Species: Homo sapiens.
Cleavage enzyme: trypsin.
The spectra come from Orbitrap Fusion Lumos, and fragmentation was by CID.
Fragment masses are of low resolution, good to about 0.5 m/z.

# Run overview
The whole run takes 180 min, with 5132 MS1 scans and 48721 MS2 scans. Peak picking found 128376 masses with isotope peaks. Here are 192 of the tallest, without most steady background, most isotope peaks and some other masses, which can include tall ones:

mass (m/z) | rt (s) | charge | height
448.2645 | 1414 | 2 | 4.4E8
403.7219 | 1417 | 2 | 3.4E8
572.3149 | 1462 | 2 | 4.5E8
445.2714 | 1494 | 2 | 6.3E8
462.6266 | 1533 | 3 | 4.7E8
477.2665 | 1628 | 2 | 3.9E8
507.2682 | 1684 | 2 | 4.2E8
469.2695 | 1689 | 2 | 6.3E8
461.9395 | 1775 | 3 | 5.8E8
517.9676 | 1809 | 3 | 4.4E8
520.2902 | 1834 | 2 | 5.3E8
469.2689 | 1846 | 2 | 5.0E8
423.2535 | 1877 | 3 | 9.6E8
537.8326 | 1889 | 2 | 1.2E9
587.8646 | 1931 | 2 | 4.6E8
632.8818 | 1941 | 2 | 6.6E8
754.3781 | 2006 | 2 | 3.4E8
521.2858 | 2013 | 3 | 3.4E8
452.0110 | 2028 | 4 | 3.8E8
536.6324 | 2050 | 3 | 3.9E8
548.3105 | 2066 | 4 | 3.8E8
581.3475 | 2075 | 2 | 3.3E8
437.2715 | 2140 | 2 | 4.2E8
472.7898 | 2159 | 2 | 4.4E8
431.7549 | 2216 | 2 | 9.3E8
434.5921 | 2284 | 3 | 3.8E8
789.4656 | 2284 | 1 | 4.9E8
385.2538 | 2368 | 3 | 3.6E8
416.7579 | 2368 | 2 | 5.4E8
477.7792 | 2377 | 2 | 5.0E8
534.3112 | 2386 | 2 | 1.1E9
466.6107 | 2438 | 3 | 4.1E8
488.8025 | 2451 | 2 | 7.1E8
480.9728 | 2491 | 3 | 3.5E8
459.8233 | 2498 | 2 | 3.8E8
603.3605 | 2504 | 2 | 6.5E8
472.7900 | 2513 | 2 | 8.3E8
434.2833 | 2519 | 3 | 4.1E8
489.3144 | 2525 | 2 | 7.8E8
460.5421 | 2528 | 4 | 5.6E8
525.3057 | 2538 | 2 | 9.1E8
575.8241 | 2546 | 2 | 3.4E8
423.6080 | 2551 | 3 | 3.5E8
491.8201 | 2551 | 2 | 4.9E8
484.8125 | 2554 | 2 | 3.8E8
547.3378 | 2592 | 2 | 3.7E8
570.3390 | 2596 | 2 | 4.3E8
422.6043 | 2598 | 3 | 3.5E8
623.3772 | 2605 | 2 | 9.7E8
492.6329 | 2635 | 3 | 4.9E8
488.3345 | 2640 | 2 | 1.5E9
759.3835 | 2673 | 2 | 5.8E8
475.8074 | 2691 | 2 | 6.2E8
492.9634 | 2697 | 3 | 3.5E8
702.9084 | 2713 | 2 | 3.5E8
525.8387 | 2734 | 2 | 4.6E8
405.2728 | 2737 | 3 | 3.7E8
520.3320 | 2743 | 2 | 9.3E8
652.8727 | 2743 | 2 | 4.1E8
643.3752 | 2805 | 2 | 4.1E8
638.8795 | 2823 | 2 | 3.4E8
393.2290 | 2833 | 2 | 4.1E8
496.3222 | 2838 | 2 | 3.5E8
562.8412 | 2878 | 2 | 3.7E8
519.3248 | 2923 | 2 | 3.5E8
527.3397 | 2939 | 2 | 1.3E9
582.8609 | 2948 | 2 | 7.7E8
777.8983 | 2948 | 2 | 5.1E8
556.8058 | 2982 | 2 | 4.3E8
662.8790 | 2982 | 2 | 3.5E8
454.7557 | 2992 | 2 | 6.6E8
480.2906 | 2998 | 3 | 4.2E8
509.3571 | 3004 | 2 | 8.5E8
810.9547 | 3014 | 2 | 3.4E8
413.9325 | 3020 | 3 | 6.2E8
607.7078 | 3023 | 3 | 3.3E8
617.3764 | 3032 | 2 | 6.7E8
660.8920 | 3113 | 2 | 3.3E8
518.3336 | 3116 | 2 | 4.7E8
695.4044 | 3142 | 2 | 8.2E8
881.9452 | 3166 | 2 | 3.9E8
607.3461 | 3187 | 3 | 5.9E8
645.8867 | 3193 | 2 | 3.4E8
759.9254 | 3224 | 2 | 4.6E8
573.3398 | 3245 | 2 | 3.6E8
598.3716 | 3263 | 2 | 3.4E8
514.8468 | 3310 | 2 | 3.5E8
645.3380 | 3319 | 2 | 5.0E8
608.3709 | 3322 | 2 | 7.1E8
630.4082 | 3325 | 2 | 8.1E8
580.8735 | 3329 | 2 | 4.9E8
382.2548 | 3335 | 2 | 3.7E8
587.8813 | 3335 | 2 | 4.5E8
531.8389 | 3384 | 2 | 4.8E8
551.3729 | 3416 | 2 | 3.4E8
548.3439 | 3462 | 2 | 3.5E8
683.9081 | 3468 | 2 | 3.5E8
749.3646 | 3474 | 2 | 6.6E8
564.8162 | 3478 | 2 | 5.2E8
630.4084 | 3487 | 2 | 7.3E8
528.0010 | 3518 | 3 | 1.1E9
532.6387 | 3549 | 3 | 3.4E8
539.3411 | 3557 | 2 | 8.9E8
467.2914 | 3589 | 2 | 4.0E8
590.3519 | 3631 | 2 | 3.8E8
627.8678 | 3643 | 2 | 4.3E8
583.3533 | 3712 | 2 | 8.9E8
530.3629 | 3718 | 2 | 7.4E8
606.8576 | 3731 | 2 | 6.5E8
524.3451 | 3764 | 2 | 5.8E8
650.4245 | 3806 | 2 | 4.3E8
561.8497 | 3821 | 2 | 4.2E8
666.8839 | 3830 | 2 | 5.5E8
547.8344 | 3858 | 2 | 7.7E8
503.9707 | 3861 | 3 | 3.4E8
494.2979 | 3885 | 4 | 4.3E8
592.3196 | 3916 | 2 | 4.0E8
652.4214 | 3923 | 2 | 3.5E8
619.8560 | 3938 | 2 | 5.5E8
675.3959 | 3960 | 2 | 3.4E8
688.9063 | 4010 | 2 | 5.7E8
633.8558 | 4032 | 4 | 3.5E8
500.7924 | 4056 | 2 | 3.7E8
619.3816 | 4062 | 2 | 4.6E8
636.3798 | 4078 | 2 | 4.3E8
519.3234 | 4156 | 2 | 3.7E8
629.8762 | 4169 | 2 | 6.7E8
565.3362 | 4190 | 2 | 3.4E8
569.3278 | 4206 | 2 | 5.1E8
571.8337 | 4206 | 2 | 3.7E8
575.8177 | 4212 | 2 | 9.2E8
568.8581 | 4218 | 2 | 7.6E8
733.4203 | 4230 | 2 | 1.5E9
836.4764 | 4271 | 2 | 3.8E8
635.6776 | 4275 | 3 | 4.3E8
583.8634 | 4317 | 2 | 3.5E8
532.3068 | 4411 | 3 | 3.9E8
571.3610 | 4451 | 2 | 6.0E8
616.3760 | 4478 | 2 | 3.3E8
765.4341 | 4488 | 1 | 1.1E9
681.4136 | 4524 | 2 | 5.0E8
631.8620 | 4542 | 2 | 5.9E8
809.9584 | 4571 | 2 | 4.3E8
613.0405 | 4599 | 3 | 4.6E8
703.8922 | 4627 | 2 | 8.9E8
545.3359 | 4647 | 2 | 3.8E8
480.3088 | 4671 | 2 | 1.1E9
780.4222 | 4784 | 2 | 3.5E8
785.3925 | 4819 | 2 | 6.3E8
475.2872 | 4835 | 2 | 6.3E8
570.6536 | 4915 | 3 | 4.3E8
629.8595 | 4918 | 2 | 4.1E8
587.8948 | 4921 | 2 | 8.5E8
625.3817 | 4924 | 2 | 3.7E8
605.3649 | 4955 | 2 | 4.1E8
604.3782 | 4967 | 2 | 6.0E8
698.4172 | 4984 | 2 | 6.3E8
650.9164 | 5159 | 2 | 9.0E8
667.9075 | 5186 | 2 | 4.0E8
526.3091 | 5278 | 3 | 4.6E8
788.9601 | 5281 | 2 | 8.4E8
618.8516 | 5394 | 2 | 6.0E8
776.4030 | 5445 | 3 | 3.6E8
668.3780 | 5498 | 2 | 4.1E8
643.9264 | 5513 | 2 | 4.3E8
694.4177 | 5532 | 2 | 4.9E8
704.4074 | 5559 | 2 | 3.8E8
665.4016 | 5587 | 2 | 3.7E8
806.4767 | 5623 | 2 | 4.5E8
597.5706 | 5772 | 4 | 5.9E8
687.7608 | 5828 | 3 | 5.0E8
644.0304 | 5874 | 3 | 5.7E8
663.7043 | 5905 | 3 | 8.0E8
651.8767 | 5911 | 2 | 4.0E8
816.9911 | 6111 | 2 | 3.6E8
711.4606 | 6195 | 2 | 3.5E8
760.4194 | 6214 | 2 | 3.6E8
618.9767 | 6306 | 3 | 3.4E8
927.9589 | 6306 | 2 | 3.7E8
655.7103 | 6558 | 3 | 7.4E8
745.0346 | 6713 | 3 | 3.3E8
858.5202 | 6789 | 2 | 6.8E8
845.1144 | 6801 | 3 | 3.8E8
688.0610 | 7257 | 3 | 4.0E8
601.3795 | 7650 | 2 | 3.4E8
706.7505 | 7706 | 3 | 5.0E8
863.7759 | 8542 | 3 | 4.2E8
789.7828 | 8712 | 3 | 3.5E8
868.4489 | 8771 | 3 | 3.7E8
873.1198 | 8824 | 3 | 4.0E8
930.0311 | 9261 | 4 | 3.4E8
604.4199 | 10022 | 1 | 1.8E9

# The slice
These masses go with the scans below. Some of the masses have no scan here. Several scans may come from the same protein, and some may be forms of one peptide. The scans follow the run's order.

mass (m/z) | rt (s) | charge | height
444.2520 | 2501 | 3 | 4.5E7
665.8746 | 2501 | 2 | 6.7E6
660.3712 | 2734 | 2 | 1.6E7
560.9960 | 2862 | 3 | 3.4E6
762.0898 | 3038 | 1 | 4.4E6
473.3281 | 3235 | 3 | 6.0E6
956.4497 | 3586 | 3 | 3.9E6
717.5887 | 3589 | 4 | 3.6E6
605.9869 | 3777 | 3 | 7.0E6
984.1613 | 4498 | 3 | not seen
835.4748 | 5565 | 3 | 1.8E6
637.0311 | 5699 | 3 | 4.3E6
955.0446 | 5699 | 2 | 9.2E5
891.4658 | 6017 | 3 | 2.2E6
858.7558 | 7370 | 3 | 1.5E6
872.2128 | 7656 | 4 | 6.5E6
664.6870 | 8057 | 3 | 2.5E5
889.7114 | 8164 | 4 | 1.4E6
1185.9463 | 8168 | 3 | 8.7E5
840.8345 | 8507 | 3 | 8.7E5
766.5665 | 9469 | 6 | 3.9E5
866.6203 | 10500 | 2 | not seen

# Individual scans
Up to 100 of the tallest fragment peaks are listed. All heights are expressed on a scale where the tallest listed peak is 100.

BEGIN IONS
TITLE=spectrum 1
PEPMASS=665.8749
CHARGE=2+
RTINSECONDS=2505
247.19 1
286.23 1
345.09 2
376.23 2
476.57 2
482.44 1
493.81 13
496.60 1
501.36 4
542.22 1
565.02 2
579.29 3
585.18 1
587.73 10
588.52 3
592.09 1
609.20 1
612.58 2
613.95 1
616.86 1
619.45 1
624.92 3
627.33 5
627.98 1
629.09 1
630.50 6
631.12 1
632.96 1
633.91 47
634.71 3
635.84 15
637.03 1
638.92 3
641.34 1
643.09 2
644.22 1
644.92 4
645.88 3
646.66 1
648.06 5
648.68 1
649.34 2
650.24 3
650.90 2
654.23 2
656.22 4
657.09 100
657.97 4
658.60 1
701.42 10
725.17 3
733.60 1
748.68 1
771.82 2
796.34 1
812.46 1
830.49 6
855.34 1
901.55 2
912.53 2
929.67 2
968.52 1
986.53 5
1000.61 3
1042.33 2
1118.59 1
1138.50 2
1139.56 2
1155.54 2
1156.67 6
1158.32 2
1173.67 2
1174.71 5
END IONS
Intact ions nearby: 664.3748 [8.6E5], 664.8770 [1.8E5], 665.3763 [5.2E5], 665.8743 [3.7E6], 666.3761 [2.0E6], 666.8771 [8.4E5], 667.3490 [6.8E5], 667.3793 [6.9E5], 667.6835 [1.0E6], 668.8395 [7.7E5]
Identified fragments: 701.42 is y5+; 830.49 is y6+ +E; 986.53 is y7+ +R; 493.81 is y7++; 345.09 is b1+ +(+229.16)-D; 501.36 is b2+ +R; 630.50 is b3+ +E; 929.67 is b5+ +LW; 1156.67 is b7+ +VQ; 901.55 is a5+; 1000.61 is a6+; 657.09 is parent-H2O++
Best match: (+229.16)-DRELWVQR
Est. probability: 0.99
Source protein: Ubiquitin-fold modifier-conjugating enzyme 1 (UFC1, Q9Y3C8)

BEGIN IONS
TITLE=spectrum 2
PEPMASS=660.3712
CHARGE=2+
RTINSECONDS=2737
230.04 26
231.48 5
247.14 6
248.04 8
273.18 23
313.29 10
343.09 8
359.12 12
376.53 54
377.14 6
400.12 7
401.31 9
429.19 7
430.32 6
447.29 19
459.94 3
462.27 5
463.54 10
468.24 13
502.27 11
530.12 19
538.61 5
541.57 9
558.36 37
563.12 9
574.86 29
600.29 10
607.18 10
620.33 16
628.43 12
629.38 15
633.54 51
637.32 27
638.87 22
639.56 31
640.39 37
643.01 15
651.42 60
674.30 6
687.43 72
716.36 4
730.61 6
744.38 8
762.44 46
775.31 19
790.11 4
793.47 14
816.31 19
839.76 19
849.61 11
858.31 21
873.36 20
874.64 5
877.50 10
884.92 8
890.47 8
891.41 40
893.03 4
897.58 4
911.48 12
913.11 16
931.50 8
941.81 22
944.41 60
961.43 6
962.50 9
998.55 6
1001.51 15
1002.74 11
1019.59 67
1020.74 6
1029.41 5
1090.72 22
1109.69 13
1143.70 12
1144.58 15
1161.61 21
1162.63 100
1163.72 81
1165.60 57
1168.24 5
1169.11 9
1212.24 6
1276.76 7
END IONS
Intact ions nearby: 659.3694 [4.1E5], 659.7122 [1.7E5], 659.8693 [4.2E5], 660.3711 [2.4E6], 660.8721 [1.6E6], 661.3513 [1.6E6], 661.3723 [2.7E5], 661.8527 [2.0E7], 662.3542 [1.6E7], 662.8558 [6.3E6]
Identified fragments: 376.53 is y1+ +K(+229.16); 447.29 is y2+ +A; 633.54 is y3+ +W; 762.44 is y4+ +E; 891.41 is y5+ +E; 1019.59 is y6+ +Q; 429.19 is b2+ +(+229.16)-AQ; 558.36 is b3+ +E; 687.43 is b4+ +E; 873.36 is b5+ +W; 944.41 is b6+ +A; 744.38 is y4-H2O+; 874.64 is y5-NH3+; 1001.51 is y6-H2O+; 273.18 is a1+; 401.31 is a2+; 651.42 is parent-H2O++; 1020.74 is y6+ isotope
Best match: (+229.16)-AQEEWAK(+229.16)
Est. probability: 0.99
Source protein: Isoform 2 of NHS-like protein 1 (NHSL1, Q5SYE7-2) (or a close relative)

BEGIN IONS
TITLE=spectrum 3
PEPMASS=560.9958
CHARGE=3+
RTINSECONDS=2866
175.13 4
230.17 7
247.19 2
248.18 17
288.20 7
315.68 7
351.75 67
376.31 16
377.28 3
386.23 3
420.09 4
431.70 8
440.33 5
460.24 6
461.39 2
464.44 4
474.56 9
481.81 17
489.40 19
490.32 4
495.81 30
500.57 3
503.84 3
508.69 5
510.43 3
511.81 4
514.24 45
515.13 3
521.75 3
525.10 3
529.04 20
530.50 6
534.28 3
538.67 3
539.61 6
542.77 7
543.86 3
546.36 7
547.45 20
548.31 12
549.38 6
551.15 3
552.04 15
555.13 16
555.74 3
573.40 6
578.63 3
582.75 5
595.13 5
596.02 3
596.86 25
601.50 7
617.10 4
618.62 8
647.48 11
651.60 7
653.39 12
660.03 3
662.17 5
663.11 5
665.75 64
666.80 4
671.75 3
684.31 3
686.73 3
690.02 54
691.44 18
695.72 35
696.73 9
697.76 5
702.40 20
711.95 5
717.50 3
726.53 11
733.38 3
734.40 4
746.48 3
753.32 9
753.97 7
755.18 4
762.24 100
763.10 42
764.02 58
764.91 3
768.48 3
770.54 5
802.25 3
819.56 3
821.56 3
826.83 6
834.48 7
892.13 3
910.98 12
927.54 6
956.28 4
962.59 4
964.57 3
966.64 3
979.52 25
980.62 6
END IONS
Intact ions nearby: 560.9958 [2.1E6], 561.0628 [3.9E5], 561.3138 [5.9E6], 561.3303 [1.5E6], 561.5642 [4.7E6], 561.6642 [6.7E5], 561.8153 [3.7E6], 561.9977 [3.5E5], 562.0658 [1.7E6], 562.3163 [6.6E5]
Identified fragments: 376.31 is y1+ +K(+229.16); 489.40 is y2+ +L; 691.44 is y4+ +MA; 819.56 is y5+ +Q; 979.52 is y6+ +C(+57.02); 702.40 is b2+ +(+229.16)-K(+229.16)D; 351.75 is b2++; 495.81 is b4++ +C(+57.02)Q; 596.86 is b6++ +MA; 653.39 is b7++ +L; 834.48 is a3+; 555.13 is parent-H2O+++; 377.28 is y1+ isotope; 980.62 is y6+ isotope
Best match: (+229.16)-K(+229.16)DC(+57.02)QMALK(+229.16)
Est. probability: 0.99
Source protein: Mediator of RNA polymerase II transcription subunit 11 (MED11, Q9P086)

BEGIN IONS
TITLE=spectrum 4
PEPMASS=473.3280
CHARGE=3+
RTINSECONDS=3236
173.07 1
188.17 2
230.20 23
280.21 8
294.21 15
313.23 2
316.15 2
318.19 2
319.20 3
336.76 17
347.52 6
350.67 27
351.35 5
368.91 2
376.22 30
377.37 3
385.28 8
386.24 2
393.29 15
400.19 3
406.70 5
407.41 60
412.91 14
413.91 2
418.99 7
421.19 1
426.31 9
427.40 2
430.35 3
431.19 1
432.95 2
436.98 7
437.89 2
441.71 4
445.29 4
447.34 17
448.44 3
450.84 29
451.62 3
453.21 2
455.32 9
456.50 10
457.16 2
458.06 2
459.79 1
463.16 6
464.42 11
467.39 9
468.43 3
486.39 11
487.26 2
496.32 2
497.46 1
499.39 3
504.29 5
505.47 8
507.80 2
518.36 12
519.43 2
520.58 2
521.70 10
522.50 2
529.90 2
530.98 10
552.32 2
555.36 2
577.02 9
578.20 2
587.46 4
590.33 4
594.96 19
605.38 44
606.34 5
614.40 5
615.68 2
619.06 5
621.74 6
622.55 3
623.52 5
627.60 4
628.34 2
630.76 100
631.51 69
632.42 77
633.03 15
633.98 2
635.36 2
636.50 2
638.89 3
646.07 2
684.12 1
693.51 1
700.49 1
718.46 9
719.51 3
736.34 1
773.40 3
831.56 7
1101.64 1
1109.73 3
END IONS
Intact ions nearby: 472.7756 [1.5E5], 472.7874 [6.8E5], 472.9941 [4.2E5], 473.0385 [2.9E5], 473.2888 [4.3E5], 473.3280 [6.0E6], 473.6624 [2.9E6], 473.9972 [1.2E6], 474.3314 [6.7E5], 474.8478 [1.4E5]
Identified fragments: 376.22 is y1+ +K(+229.16); 447.34 is y2+ +A; 518.36 is y3+ +A; 605.38 is y4+ +S; 718.46 is y5+ +L; 831.56 is y6+ +L; 587.46 is b1+ +(+229.16)-K(+229.16); 407.41 is b3++ +LL; 450.84 is b4++ +S; 486.39 is b5++ +A; 521.70 is b6++ +A; 294.21 is b1++ or y4-H2O++; 350.67 is b2++ or y5-H2O++; 467.39 is parent-H2O+++; 377.37 is y1+ isotope; 448.44 is y2+ isotope; 519.43 is y3+ isotope; 606.34 is y4+ isotope; 719.51 is y5+ isotope
Best match: (+229.16)-K(+229.16)LLSAAK(+229.16)
Est. probability: 0.99
Source protein: Talin-1 (TLN1, Q9Y490)

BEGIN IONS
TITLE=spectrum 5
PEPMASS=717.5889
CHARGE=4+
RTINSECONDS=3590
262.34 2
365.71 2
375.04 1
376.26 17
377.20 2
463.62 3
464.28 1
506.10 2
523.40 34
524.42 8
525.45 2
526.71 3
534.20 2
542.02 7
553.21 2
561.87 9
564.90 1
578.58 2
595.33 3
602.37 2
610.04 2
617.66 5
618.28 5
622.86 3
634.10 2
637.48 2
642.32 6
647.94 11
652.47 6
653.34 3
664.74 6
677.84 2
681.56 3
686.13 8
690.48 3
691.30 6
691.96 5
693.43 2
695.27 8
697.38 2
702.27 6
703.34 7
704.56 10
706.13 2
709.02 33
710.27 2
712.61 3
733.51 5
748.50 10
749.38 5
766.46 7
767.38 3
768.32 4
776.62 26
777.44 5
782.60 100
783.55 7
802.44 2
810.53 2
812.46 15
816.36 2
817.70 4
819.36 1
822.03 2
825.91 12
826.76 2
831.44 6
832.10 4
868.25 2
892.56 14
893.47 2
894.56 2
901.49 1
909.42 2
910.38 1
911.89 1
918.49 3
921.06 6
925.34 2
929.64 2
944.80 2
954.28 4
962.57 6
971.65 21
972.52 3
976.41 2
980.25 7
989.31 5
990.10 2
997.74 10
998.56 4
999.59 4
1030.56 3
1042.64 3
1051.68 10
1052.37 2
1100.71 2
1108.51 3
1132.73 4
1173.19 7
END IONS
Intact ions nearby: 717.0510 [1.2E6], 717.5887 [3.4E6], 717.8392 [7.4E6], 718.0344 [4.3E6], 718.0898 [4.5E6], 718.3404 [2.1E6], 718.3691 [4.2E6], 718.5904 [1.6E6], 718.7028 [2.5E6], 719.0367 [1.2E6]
Identified fragments: 376.26 is y1+ +K(+229.16); 523.40 is y2+ +F; 652.47 is y3+ +E; 766.46 is y4+ +N; 622.86 is y8++; 812.46 is b9++; 892.56 is b10++ +C(+57.02); 921.06 is b11++ +G; 971.65 is b12++ +T; 1051.68 is b13++ +C(+57.02); 1173.19 is b15++ +NE; 748.50 is b8++ or y4-H2O+; 377.20 is y1+ isotope; 524.42 is y2+ isotope; 653.34 is y3+ isotope; 767.38 is y4+ isotope
Best match: (+229.16)-DQEC(+57.02)DK(+229.16)FNQC(+57.02)GTC(+57.02)NEFK(+229.16)
Est. probability: 0.99
Source protein: Cathepsin Z (CTSZ, Q9UBR2)

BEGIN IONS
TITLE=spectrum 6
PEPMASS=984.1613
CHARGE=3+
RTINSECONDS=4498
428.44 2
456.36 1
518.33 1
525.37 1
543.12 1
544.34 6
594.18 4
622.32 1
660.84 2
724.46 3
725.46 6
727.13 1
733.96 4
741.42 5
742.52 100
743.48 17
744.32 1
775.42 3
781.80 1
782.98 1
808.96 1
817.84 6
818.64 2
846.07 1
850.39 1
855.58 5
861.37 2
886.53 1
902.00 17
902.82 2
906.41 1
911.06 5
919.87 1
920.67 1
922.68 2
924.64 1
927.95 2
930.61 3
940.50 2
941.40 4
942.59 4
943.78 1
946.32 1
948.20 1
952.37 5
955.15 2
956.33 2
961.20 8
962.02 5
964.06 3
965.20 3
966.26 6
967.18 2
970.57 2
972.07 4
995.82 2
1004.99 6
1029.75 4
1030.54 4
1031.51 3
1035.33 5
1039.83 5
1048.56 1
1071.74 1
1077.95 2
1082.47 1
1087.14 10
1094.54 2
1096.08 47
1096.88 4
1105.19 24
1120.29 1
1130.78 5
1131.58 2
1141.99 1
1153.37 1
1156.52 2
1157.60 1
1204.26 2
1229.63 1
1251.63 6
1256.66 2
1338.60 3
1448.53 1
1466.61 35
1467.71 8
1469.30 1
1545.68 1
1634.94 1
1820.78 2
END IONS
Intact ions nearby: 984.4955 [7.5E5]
Identified fragments: 544.34 is y3+ +PAK(+229.16); 742.52 is y5+ +PT; 855.58 is y6+ +L; 942.59 is y7+ +S; 1029.75 is y8+ +S; 1130.78 is y9+ +T; 775.42 is b5+; 1035.33 is b7+ +ME; 1251.63 is b9+ +SE; 1338.60 is b10+ +S; 1466.61 is b11+ +Q; 817.84 is b13++ +PA; 911.06 is b15++ +SV; 1004.99 is b17++ +TS; 1105.19 is b19++ +SL; 724.46 is y5-H2O+; 725.46 is y5-NH3+; 902.00 is b15-H2O++; 952.37 is b16-H2O++; 1096.08 is b19-H2O++; 743.48 is y5+ isotope; 943.78 is y7+ isotope; 1131.58 is y9+ isotope; 1467.71 is b11+ isotope
Best match: (+229.16)-NSTNEMESESQPASVTSSLPTPAK(+229.16)
Est. probability: 0.99
Source protein: Isoform 2 of NHS-like protein 1 (NHSL1, Q5SYE7-2) (or a close relative)

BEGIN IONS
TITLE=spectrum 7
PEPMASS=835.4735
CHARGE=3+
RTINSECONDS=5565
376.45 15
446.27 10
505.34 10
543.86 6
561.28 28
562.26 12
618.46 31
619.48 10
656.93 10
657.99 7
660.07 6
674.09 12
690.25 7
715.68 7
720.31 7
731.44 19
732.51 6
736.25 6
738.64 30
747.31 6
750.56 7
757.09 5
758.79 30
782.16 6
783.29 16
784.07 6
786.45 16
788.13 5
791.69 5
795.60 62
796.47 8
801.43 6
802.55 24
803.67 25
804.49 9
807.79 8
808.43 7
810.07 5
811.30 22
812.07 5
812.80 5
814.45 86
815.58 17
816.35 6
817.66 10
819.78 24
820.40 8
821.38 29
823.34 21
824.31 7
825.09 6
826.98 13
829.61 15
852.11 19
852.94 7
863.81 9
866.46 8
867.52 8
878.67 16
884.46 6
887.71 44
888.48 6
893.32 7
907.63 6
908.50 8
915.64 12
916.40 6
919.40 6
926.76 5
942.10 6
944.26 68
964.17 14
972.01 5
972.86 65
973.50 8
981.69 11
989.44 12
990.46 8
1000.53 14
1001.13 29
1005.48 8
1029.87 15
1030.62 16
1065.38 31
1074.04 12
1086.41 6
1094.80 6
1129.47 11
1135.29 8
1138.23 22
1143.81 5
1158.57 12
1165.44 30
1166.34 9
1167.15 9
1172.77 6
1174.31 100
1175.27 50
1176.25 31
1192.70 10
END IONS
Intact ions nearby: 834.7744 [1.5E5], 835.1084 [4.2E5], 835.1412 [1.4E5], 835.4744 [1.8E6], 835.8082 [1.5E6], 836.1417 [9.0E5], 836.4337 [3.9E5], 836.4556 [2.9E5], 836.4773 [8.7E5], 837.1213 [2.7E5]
Identified fragments: 376.45 is y1+ +K(+229.16); 505.34 is y2+ +E; 618.46 is y3+ +L; 731.44 is y4+ +I; 802.55 is y5+ +A; 915.64 is y6+ +L; 1158.57 is y8+ +EN; 758.79 is y9++ +K(+229.16); 823.34 is y10++ +E; 972.86 is y13++ +EGI; 1094.80 is y15++ +ED; 446.27 is b2+ +(+229.16)-SE; 561.28 is b3+ +D; 690.25 is b4+ +E; 747.31 is b5+ +G; 989.44 is b7+ +IE; 674.09 is b8++ +K(+229.16); 738.64 is b9++ +E; 795.60 is b10++ +N; 852.11 is b11++ +L; 887.71 is b12++ +A; 944.26 is b13++ +I; 1000.53 is b14++ +L; 1065.38 is b15++ +E; 878.67 is b12-H2O++; 829.61 is parent-H2O+++; 562.26 is b3+ isotope; 619.48 is y3+ isotope; 732.51 is y4+ isotope; 990.46 is b7+ isotope
Best match: (+229.16)-SEDEGIEK(+229.16)ENLAILEK(+229.16)
Est. probability: 0.99
Source protein: Ubiquitin-conjugating enzyme E2 Q2 (UBE2Q2, Q8WVN8)

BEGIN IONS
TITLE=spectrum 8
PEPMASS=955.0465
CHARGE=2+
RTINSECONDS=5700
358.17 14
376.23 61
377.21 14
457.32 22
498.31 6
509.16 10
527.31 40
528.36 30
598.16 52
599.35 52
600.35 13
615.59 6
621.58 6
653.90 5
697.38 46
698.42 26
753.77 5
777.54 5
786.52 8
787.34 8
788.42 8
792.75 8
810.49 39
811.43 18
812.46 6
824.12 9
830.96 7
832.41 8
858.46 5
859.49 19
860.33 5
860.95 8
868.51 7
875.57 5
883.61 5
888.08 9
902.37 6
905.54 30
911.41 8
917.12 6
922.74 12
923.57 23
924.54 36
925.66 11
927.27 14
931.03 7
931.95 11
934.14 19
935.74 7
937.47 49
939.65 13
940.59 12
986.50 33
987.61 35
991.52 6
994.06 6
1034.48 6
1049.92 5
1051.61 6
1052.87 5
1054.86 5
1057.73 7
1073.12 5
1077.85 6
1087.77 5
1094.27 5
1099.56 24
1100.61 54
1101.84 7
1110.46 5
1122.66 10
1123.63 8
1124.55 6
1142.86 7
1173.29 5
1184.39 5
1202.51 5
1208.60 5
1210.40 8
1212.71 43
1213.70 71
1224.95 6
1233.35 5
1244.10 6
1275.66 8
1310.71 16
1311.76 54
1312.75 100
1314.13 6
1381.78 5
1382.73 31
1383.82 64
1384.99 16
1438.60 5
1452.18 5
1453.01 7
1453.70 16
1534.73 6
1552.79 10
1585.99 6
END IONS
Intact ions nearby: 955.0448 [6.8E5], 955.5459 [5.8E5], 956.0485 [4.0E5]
Identified fragments: 376.23 is y1+ +K(+229.16); 527.31 is y2+ +C(+47.98); 598.16 is y3+ +A; 697.38 is y4+ +V; 810.49 is y5+ +L; 923.57 is y6+ +L; 1051.61 is y7+ +Q; 1122.66 is y8+ +A; 1310.71 is y10+ +ST; 1381.78 is y11+ +A; 358.17 is b1+ +(+229.16)-Q; 457.32 is b2+ +V; 599.35 is b4+ +AA; 787.34 is b6+ +ST; 858.46 is b7+ +A; 986.50 is b8+ +Q; 1099.56 is b9+ +L; 1212.71 is b10+ +L; 1311.76 is b11+ +V; 1382.73 is b12+ +A; 509.16 is y2-H2O+; 905.54 is y6-H2O+; 1034.48 is y7-NH3+; 1534.73 is y13-NH3+; 377.21 is y1+ isotope; 600.35 is b4+ isotope; 698.42 is y4+ isotope; 811.43 is y5+ isotope; 1123.63 is y8+ isotope
Best match: (+229.16)-QVAASTAQLLVAC(+47.98)K(+229.16)
Est. probability: 0.90
Source protein: Talin-1 (TLN1, Q9Y490) (or a close relative)

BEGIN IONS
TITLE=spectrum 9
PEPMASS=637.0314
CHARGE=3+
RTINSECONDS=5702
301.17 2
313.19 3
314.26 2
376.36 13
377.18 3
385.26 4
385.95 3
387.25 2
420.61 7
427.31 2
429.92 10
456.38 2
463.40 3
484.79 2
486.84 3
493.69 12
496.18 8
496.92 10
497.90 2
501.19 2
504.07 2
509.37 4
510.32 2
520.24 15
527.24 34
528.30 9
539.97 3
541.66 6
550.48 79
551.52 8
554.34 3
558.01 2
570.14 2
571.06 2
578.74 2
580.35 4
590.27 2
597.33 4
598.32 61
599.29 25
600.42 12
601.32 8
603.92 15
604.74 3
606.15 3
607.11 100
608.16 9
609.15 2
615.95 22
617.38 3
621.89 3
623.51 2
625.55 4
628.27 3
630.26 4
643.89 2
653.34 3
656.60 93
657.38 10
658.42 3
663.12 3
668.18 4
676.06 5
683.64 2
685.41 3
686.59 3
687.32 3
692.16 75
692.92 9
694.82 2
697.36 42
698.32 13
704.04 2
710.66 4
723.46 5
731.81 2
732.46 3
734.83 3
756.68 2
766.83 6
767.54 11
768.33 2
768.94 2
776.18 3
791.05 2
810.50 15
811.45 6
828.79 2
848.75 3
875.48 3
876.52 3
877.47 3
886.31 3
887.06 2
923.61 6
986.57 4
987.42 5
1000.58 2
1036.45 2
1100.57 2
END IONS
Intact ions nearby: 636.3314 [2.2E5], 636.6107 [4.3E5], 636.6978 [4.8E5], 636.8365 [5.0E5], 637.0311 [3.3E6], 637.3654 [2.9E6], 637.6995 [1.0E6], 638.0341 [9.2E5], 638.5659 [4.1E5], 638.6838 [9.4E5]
Same neutral mass as scan 8, at another charge and at about the same time. The peaks in common include scan 8's b8+, y1+, y2+, y3+, y4+, y5+ and y6+.
Identified fragments: 376.36 is y1+ +K(+229.16); 527.24 is y2+ +C(+47.98); 598.32 is y3+ +A; 697.36 is y4+ +V; 810.50 is y5+ +L; 923.61 is y6+ +L; 429.92 is b7++; 986.57 is b8+ +Q; 493.69 is b8++; 550.48 is b9++ +L; 607.11 is b10++ +L; 656.60 is b11++ +V; 692.16 is b12++ +A; 767.54 is b13++ or y13-H2O++; 377.18 is y1+ isotope; 698.32 is y4+ isotope; 811.45 is y5+ isotope
Best match: (+229.16)-QVAASTAQLLVAC(+47.98)K(+229.16)
Est. probability: 0.90
Source protein: Talin-1 (TLN1, Q9Y490) (or a close relative)

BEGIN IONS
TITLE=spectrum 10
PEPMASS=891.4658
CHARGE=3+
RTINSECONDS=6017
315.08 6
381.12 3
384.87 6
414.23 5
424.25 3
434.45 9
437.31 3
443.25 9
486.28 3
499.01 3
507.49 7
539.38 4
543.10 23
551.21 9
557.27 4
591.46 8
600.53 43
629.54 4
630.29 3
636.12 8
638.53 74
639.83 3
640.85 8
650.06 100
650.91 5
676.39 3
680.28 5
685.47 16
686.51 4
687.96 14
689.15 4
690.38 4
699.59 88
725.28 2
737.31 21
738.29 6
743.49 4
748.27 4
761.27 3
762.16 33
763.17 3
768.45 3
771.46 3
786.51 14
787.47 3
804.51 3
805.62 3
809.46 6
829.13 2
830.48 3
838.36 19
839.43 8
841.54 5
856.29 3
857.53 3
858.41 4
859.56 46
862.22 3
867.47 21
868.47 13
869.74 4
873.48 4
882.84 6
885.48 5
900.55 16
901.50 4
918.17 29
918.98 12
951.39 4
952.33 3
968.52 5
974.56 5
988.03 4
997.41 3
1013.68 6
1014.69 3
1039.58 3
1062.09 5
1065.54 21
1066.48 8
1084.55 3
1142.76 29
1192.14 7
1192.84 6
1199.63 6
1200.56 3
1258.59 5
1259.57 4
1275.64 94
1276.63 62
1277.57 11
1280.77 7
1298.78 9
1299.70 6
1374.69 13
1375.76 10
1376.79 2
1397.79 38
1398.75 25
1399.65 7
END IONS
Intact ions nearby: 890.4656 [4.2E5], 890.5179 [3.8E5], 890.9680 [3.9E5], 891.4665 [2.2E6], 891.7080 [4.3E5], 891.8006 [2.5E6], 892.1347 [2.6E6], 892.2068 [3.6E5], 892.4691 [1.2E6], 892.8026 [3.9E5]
Identified fragments: 437.31 is y3+ +FDR; 551.21 is y4+ +N; 680.28 is y5+ +E; 737.31 is y6+ +G; 838.36 is y7+ +T; 951.39 is y8+ +I; 1065.54 is y9+ +N; 1275.64 is y11+ +PI; 638.53 is y11++; 1374.69 is y12+ +V; 687.96 is y12++; 830.48 is y15++ +ADV; 486.28 is b2+ +(+229.16)-QQ; 557.27 is b3+ +A; 685.47 is b4+ +Q; 786.51 is b5+ +T; 443.25 is b6++ +V; 1013.68 is b7+ +Q; 1084.55 is b8+ +A; 1199.63 is b9+ +D; 600.53 is b9++; 1298.78 is b10+ +V; 650.06 is b10++; 1397.79 is b11+ +V; 699.59 is b11++; 804.51 is b13++ +PI; 918.17 is b15++ +NI; 968.52 is b16++ +T; 1192.14 is b20++; 539.38 is b3-H2O+; 768.45 is b5-H2O+; 867.47 is b6-H2O+; 686.51 is b4+ isotope; 738.29 is y6+ isotope; 787.47 is b5+ isotope; 839.43 is y7+ isotope; 952.33 is y8+ isotope; 1014.69 is b7+ isotope; 1066.48 is y9+ isotope; 1200.56 is b9+ isotope; 1276.63 is y11+ isotope; 1299.70 is b10+ isotope; 1375.76 is y12+ isotope; 1398.75 is b11+ isotope
Best match: (+229.16)-QQAQTVQADVVPINITGENFDR
Est. probability: 0.99
Source protein: Isoform 2 of NHS-like protein 1 (NHSL1, Q5SYE7-2)

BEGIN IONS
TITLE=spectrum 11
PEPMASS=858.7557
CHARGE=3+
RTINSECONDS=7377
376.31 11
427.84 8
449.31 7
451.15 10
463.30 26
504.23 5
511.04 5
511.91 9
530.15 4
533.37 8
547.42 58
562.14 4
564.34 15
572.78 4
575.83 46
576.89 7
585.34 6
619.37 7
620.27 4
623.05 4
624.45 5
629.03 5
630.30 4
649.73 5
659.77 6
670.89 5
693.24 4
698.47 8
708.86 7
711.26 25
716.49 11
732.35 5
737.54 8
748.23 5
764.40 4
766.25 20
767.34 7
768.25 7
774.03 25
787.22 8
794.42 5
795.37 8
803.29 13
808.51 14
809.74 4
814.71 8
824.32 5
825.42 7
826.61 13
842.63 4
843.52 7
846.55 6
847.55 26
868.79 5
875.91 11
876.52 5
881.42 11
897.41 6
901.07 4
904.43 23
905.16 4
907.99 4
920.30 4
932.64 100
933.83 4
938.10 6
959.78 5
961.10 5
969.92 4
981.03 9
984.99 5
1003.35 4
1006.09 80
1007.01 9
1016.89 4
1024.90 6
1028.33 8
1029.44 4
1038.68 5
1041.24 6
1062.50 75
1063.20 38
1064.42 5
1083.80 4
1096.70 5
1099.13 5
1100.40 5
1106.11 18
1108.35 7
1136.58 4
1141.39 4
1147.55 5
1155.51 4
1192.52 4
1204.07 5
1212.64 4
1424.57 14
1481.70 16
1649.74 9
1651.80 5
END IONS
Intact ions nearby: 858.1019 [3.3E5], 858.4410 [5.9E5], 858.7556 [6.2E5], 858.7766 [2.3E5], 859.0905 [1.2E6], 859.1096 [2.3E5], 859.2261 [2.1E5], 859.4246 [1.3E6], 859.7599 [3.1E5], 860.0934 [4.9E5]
Identified fragments: 451.15 is y4+; 564.34 is y5+ +L; 711.26 is y6+ +F; 824.32 is y7+ +L; 881.42 is y8+ +G; 1424.57 is y13+; 1481.70 is y14+ +G; 1649.74 is y16+ +PA; 463.30 is b6++; 511.91 is b7++ +P; 547.42 is b8++ +A; 575.83 is b9++ +G; 716.49 is b12++ +PPS; 774.03 is b13++ +D; 847.55 is b14++ +F; 875.91 is b15++ +G; 932.64 is b16++ +L; 1006.09 is b17++ +F; 1062.50 is b18++ +L; 1106.11 is b19++ +S; 826.61 is a5+
Best match: (+229.16)-ERIPEAPAGPPSDFGLFLSDDD
Est. probability: 0.99
Source protein: Talin-1 (TLN1, Q9Y490)

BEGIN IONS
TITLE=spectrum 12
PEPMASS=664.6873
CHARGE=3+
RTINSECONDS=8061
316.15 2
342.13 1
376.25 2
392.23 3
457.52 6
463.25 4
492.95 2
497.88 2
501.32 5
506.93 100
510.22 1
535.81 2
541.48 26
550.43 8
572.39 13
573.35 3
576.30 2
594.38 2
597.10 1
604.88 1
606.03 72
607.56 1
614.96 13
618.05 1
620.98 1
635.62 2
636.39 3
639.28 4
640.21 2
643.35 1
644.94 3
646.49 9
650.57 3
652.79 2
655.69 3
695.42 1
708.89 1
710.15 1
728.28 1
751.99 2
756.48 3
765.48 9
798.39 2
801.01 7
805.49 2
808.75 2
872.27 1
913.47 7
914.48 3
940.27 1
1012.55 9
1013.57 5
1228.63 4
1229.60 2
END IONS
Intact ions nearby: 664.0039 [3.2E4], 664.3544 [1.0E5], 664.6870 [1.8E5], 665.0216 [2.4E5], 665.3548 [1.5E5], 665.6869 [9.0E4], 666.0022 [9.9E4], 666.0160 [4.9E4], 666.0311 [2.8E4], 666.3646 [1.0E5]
Identified fragments: 392.23 is y3+ +C(+57.02)GR; 463.25 is y4+ +A; 576.30 is y5+ +I; 594.38 is b9++; 644.94 is b10++ +T; 765.48 is b12++ +QI; 801.01 is b13++ +A; 756.48 is b12-H2O++
Best match: (+229.16)-VLELMGSEVTQIAC(+57.02)GR
Est. probability: 0.90
Source protein: Probable E3 ubiquitin-protein ligase HERC3 (HERC3, Q15034)

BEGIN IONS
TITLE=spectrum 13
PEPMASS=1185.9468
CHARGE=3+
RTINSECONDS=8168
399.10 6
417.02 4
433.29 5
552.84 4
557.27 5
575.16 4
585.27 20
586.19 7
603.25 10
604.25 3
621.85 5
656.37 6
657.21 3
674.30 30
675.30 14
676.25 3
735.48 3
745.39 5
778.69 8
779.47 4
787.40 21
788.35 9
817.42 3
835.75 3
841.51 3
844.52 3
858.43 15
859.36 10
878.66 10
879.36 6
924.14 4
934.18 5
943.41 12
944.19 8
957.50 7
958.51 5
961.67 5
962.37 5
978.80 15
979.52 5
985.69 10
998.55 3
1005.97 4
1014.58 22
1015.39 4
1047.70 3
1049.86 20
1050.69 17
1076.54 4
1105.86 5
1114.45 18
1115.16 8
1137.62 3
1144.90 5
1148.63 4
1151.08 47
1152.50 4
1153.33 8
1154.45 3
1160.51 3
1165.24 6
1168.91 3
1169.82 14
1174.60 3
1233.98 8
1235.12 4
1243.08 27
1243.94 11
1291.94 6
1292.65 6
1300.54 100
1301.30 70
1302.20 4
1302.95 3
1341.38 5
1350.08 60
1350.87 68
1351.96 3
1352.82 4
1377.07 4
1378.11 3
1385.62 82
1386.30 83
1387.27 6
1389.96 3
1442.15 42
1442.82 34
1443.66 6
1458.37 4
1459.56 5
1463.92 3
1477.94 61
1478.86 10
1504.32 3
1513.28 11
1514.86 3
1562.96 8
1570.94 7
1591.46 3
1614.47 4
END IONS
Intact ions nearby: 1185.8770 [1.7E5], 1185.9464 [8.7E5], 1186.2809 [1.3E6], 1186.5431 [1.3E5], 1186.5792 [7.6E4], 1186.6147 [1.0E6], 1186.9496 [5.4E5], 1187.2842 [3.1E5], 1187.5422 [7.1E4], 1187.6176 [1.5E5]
Identified fragments: 878.66 is y11++; 943.41 is y12++ +E; 978.80 is y13++ +A; 1049.86 is y15++ +AA; 1114.45 is y16++ +E; 1243.08 is y18++ +EQ; 1300.54 is y19++ +D; 1350.08 is y20++ +V; 1385.62 is y21++ +A; 1442.15 is y22++ +L; 603.25 is b5+; 674.30 is b6+ +A; 787.40 is b7+ +L; 858.43 is b8+ +A; 957.50 is b9+ +V; 1233.98 is y18-H2O++; 585.27 is b5-H2O+; 586.19 is b5-H2O+ isotope; 604.25 is b5+ isotope; 675.30 is b6+ isotope; 788.35 is b7+ isotope; 859.36 is b8+ isotope; 958.51 is b9+ isotope
Best match: (+42.01)-ATDSWALAVDEQEAAAESLSNLHLK(+229.16)EEK(+229.16)
Est. probability: 0.99
Source protein: ATP-dependent RNA helicase DDX19B (DDX19B, Q9UMR2)

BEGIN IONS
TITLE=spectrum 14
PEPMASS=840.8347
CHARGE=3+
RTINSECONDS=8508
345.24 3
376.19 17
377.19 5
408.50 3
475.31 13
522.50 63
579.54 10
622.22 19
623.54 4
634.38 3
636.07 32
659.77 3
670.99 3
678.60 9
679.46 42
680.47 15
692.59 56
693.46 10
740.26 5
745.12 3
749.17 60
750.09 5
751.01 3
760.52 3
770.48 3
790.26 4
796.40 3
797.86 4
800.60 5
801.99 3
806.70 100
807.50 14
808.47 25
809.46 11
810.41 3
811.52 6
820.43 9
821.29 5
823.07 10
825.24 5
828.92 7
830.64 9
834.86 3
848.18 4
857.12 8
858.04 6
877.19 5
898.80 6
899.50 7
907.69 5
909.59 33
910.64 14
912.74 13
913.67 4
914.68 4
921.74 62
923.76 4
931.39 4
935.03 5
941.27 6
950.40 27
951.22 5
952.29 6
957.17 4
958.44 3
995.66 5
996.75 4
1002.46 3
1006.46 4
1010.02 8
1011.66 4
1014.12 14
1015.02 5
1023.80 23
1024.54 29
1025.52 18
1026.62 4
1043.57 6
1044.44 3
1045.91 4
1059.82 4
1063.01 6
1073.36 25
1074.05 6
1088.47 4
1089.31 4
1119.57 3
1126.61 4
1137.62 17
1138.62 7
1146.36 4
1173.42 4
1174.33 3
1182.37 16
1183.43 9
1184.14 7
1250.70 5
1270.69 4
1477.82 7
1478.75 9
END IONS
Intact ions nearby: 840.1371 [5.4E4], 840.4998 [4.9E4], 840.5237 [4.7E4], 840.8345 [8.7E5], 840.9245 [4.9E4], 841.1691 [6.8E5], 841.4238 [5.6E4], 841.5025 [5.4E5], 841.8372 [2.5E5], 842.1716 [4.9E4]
Identified fragments: 376.19 is y1+ +K(+229.16); 475.31 is y2+ +V; 679.46 is y4+ +GF; 808.47 is y5+ +E; 909.59 is y6+ +T; 1024.54 is y7+ +D; 1137.62 is y8+ +L; 1250.70 is y9+ +L; 1477.82 is y11+ +NL; 345.24 is b1+ +(+229.16)-D; 1043.57 is b5+; 522.50 is b5++; 579.54 is b6++ +N; 1270.69 is b7+ +L; 636.07 is b7++; 692.59 is b8++ +L; 749.17 is b9++ +L; 806.70 is b10++ +D; 857.12 is b11++ +T; 921.74 is b12++ +E; 950.40 is b13++ +G; 1023.80 is b14++ +F; 1073.36 is b15++ +V; 912.74 is b12-H2O++; 377.19 is y1+ isotope; 680.47 is y4+ isotope; 809.46 is y5+ isotope; 1025.52 is y7+ isotope; 1044.44 is b5+ isotope; 1138.62 is y8+ isotope
Best match: (+229.16)-DLK(+229.16)LDNLLLDTEGFVK(+229.16)
Est. probability: 0.99
Source protein: Serine/threonine-protein kinase N2 (PKN2, Q16513)

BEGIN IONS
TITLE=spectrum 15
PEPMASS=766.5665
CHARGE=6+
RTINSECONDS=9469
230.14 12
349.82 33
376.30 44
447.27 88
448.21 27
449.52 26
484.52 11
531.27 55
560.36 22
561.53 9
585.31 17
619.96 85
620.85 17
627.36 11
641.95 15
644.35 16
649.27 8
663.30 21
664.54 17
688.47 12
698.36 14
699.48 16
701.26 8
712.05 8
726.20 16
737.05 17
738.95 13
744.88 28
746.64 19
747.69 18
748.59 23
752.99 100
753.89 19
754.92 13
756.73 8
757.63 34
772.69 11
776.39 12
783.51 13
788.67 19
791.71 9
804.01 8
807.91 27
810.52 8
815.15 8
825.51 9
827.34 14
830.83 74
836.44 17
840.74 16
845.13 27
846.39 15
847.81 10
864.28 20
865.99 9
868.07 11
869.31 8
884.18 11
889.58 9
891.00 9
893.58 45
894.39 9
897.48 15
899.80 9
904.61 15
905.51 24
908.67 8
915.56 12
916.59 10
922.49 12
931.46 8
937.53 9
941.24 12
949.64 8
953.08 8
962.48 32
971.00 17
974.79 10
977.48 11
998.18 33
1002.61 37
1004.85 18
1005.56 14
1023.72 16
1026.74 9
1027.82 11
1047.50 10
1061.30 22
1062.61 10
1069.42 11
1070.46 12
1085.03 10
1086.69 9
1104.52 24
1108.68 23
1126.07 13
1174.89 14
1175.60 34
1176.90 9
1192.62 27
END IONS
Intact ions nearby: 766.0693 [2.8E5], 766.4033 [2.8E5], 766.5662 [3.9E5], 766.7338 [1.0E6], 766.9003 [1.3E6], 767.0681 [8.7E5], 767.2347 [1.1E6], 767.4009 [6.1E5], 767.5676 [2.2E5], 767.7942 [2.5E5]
Identified fragments: 376.30 is y1+ +K(+229.16); 447.27 is y2+ +A; 560.36 is y3+ +L; 688.47 is y4+ +Q; 585.31 is b3+ +(+229.16)-QNL; 698.36 is b4+ +L; 349.82 is b4++; 897.48 is b6+ +QA; 619.96 is b10++; 448.21 is y2+ isotope; 561.53 is y3+ isotope
Best match: (+229.16)-QNLLQAAGNVGQASGELLQQIGESDTDPHFQDALMQLAK(+229.16)
Est. probability: 0.90
Source protein: Talin-1 (TLN1, Q9Y490)

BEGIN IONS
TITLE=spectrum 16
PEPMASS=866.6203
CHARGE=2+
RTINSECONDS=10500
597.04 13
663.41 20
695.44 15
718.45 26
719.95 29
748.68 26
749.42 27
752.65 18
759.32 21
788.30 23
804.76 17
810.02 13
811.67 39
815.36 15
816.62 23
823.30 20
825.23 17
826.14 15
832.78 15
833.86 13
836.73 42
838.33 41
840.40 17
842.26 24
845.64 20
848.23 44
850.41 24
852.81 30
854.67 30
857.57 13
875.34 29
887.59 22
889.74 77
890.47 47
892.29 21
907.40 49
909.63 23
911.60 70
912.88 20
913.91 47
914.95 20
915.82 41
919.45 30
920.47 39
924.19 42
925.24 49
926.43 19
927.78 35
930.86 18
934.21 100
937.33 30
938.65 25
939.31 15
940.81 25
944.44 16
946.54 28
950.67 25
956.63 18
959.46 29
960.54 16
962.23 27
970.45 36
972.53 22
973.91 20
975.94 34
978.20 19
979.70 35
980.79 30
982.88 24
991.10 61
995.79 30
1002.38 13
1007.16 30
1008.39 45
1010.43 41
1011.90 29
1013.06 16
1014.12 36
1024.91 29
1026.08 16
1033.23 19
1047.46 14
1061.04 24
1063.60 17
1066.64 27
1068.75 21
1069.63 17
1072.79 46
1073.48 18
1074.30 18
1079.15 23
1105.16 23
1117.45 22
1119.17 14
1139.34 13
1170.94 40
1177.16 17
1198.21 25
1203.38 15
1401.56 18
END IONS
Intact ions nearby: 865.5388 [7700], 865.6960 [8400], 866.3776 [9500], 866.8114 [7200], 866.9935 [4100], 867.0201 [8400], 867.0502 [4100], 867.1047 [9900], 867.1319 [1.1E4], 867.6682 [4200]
Identified fragments: -
Best match: unassigned

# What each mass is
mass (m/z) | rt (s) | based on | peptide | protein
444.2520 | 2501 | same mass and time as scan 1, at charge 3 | (+229.16)-DRELWVQR | UFC1
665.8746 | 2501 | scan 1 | (+229.16)-DRELWVQR | UFC1
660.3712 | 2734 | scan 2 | (+229.16)-AQEEWAK(+229.16) | NHSL1 (or a close relative)
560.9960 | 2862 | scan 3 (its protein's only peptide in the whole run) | (+229.16)-K(+229.16)DC(+57.02)QMALK(+229.16) | MED11 (rests on one peptide)
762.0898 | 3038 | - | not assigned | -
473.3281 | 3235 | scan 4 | (+229.16)-K(+229.16)LLSAAK(+229.16) | TLN1
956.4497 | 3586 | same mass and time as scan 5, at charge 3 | (+229.16)-DQEC(+57.02)DK(+229.16)FNQC(+57.02)GTC(+57.02)NEFK(+229.16) | CTSZ
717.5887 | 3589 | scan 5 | (+229.16)-DQEC(+57.02)DK(+229.16)FNQC(+57.02)GTC(+57.02)NEFK(+229.16) | CTSZ
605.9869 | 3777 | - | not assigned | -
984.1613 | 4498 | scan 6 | (+229.16)-NSTNEMESESQPASVTSSLPTPAK(+229.16) | NHSL1 (or a close relative)
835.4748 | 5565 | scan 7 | (+229.16)-SEDEGIEK(+229.16)ENLAILEK(+229.16) | UBE2Q2
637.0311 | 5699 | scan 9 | (+229.16)-QVAASTAQLLVAC(+47.98)K(+229.16) | TLN1 (or a close relative)
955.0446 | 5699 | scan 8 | (+229.16)-QVAASTAQLLVAC(+47.98)K(+229.16) | TLN1 (or a close relative)
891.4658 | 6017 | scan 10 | (+229.16)-QQAQTVQADVVPINITGENFDR | NHSL1
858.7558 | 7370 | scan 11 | (+229.16)-ERIPEAPAGPPSDFGLFLSDDD | TLN1
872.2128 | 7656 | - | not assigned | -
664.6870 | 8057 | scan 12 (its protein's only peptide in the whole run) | (+229.16)-VLELMGSEVTQIAC(+57.02)GR | HERC3 (rests on one peptide)
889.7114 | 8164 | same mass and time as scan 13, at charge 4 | (+42.01)-ATDSWALAVDEQEAAAESLSNLHLK(+229.16)EEK(+229.16) | DDX19B
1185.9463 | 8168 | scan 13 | (+42.01)-ATDSWALAVDEQEAAAESLSNLHLK(+229.16)EEK(+229.16) | DDX19B
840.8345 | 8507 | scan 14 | (+229.16)-DLK(+229.16)LDNLLLDTEGFVK(+229.16) | PKN2
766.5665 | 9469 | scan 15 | (+229.16)-QNLLQAAGNVGQASGELLQQIGESDTDPHFQDALMQLAK(+229.16) | TLN1
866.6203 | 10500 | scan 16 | not assigned | -

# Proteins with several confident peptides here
- Scans 2, 6 and 10: 3 peptides of Isoform 2 of NHS-like protein 1 (NHSL1, Q5SYE7-2). These scans cover residues 162-183, 1120-1143 and 1475-1481 of its 1606 residues. 2 of the peptides could also come from a close relative.
- Scans 4, 8, 9, 11 and 15: 4 peptides of Talin-1 (TLN1, Q9Y490). These scans cover residues 34-55, 635-673, 855-861 and 2430-2443 of its 2541 residues. 1 of the peptides could also come from a close relative.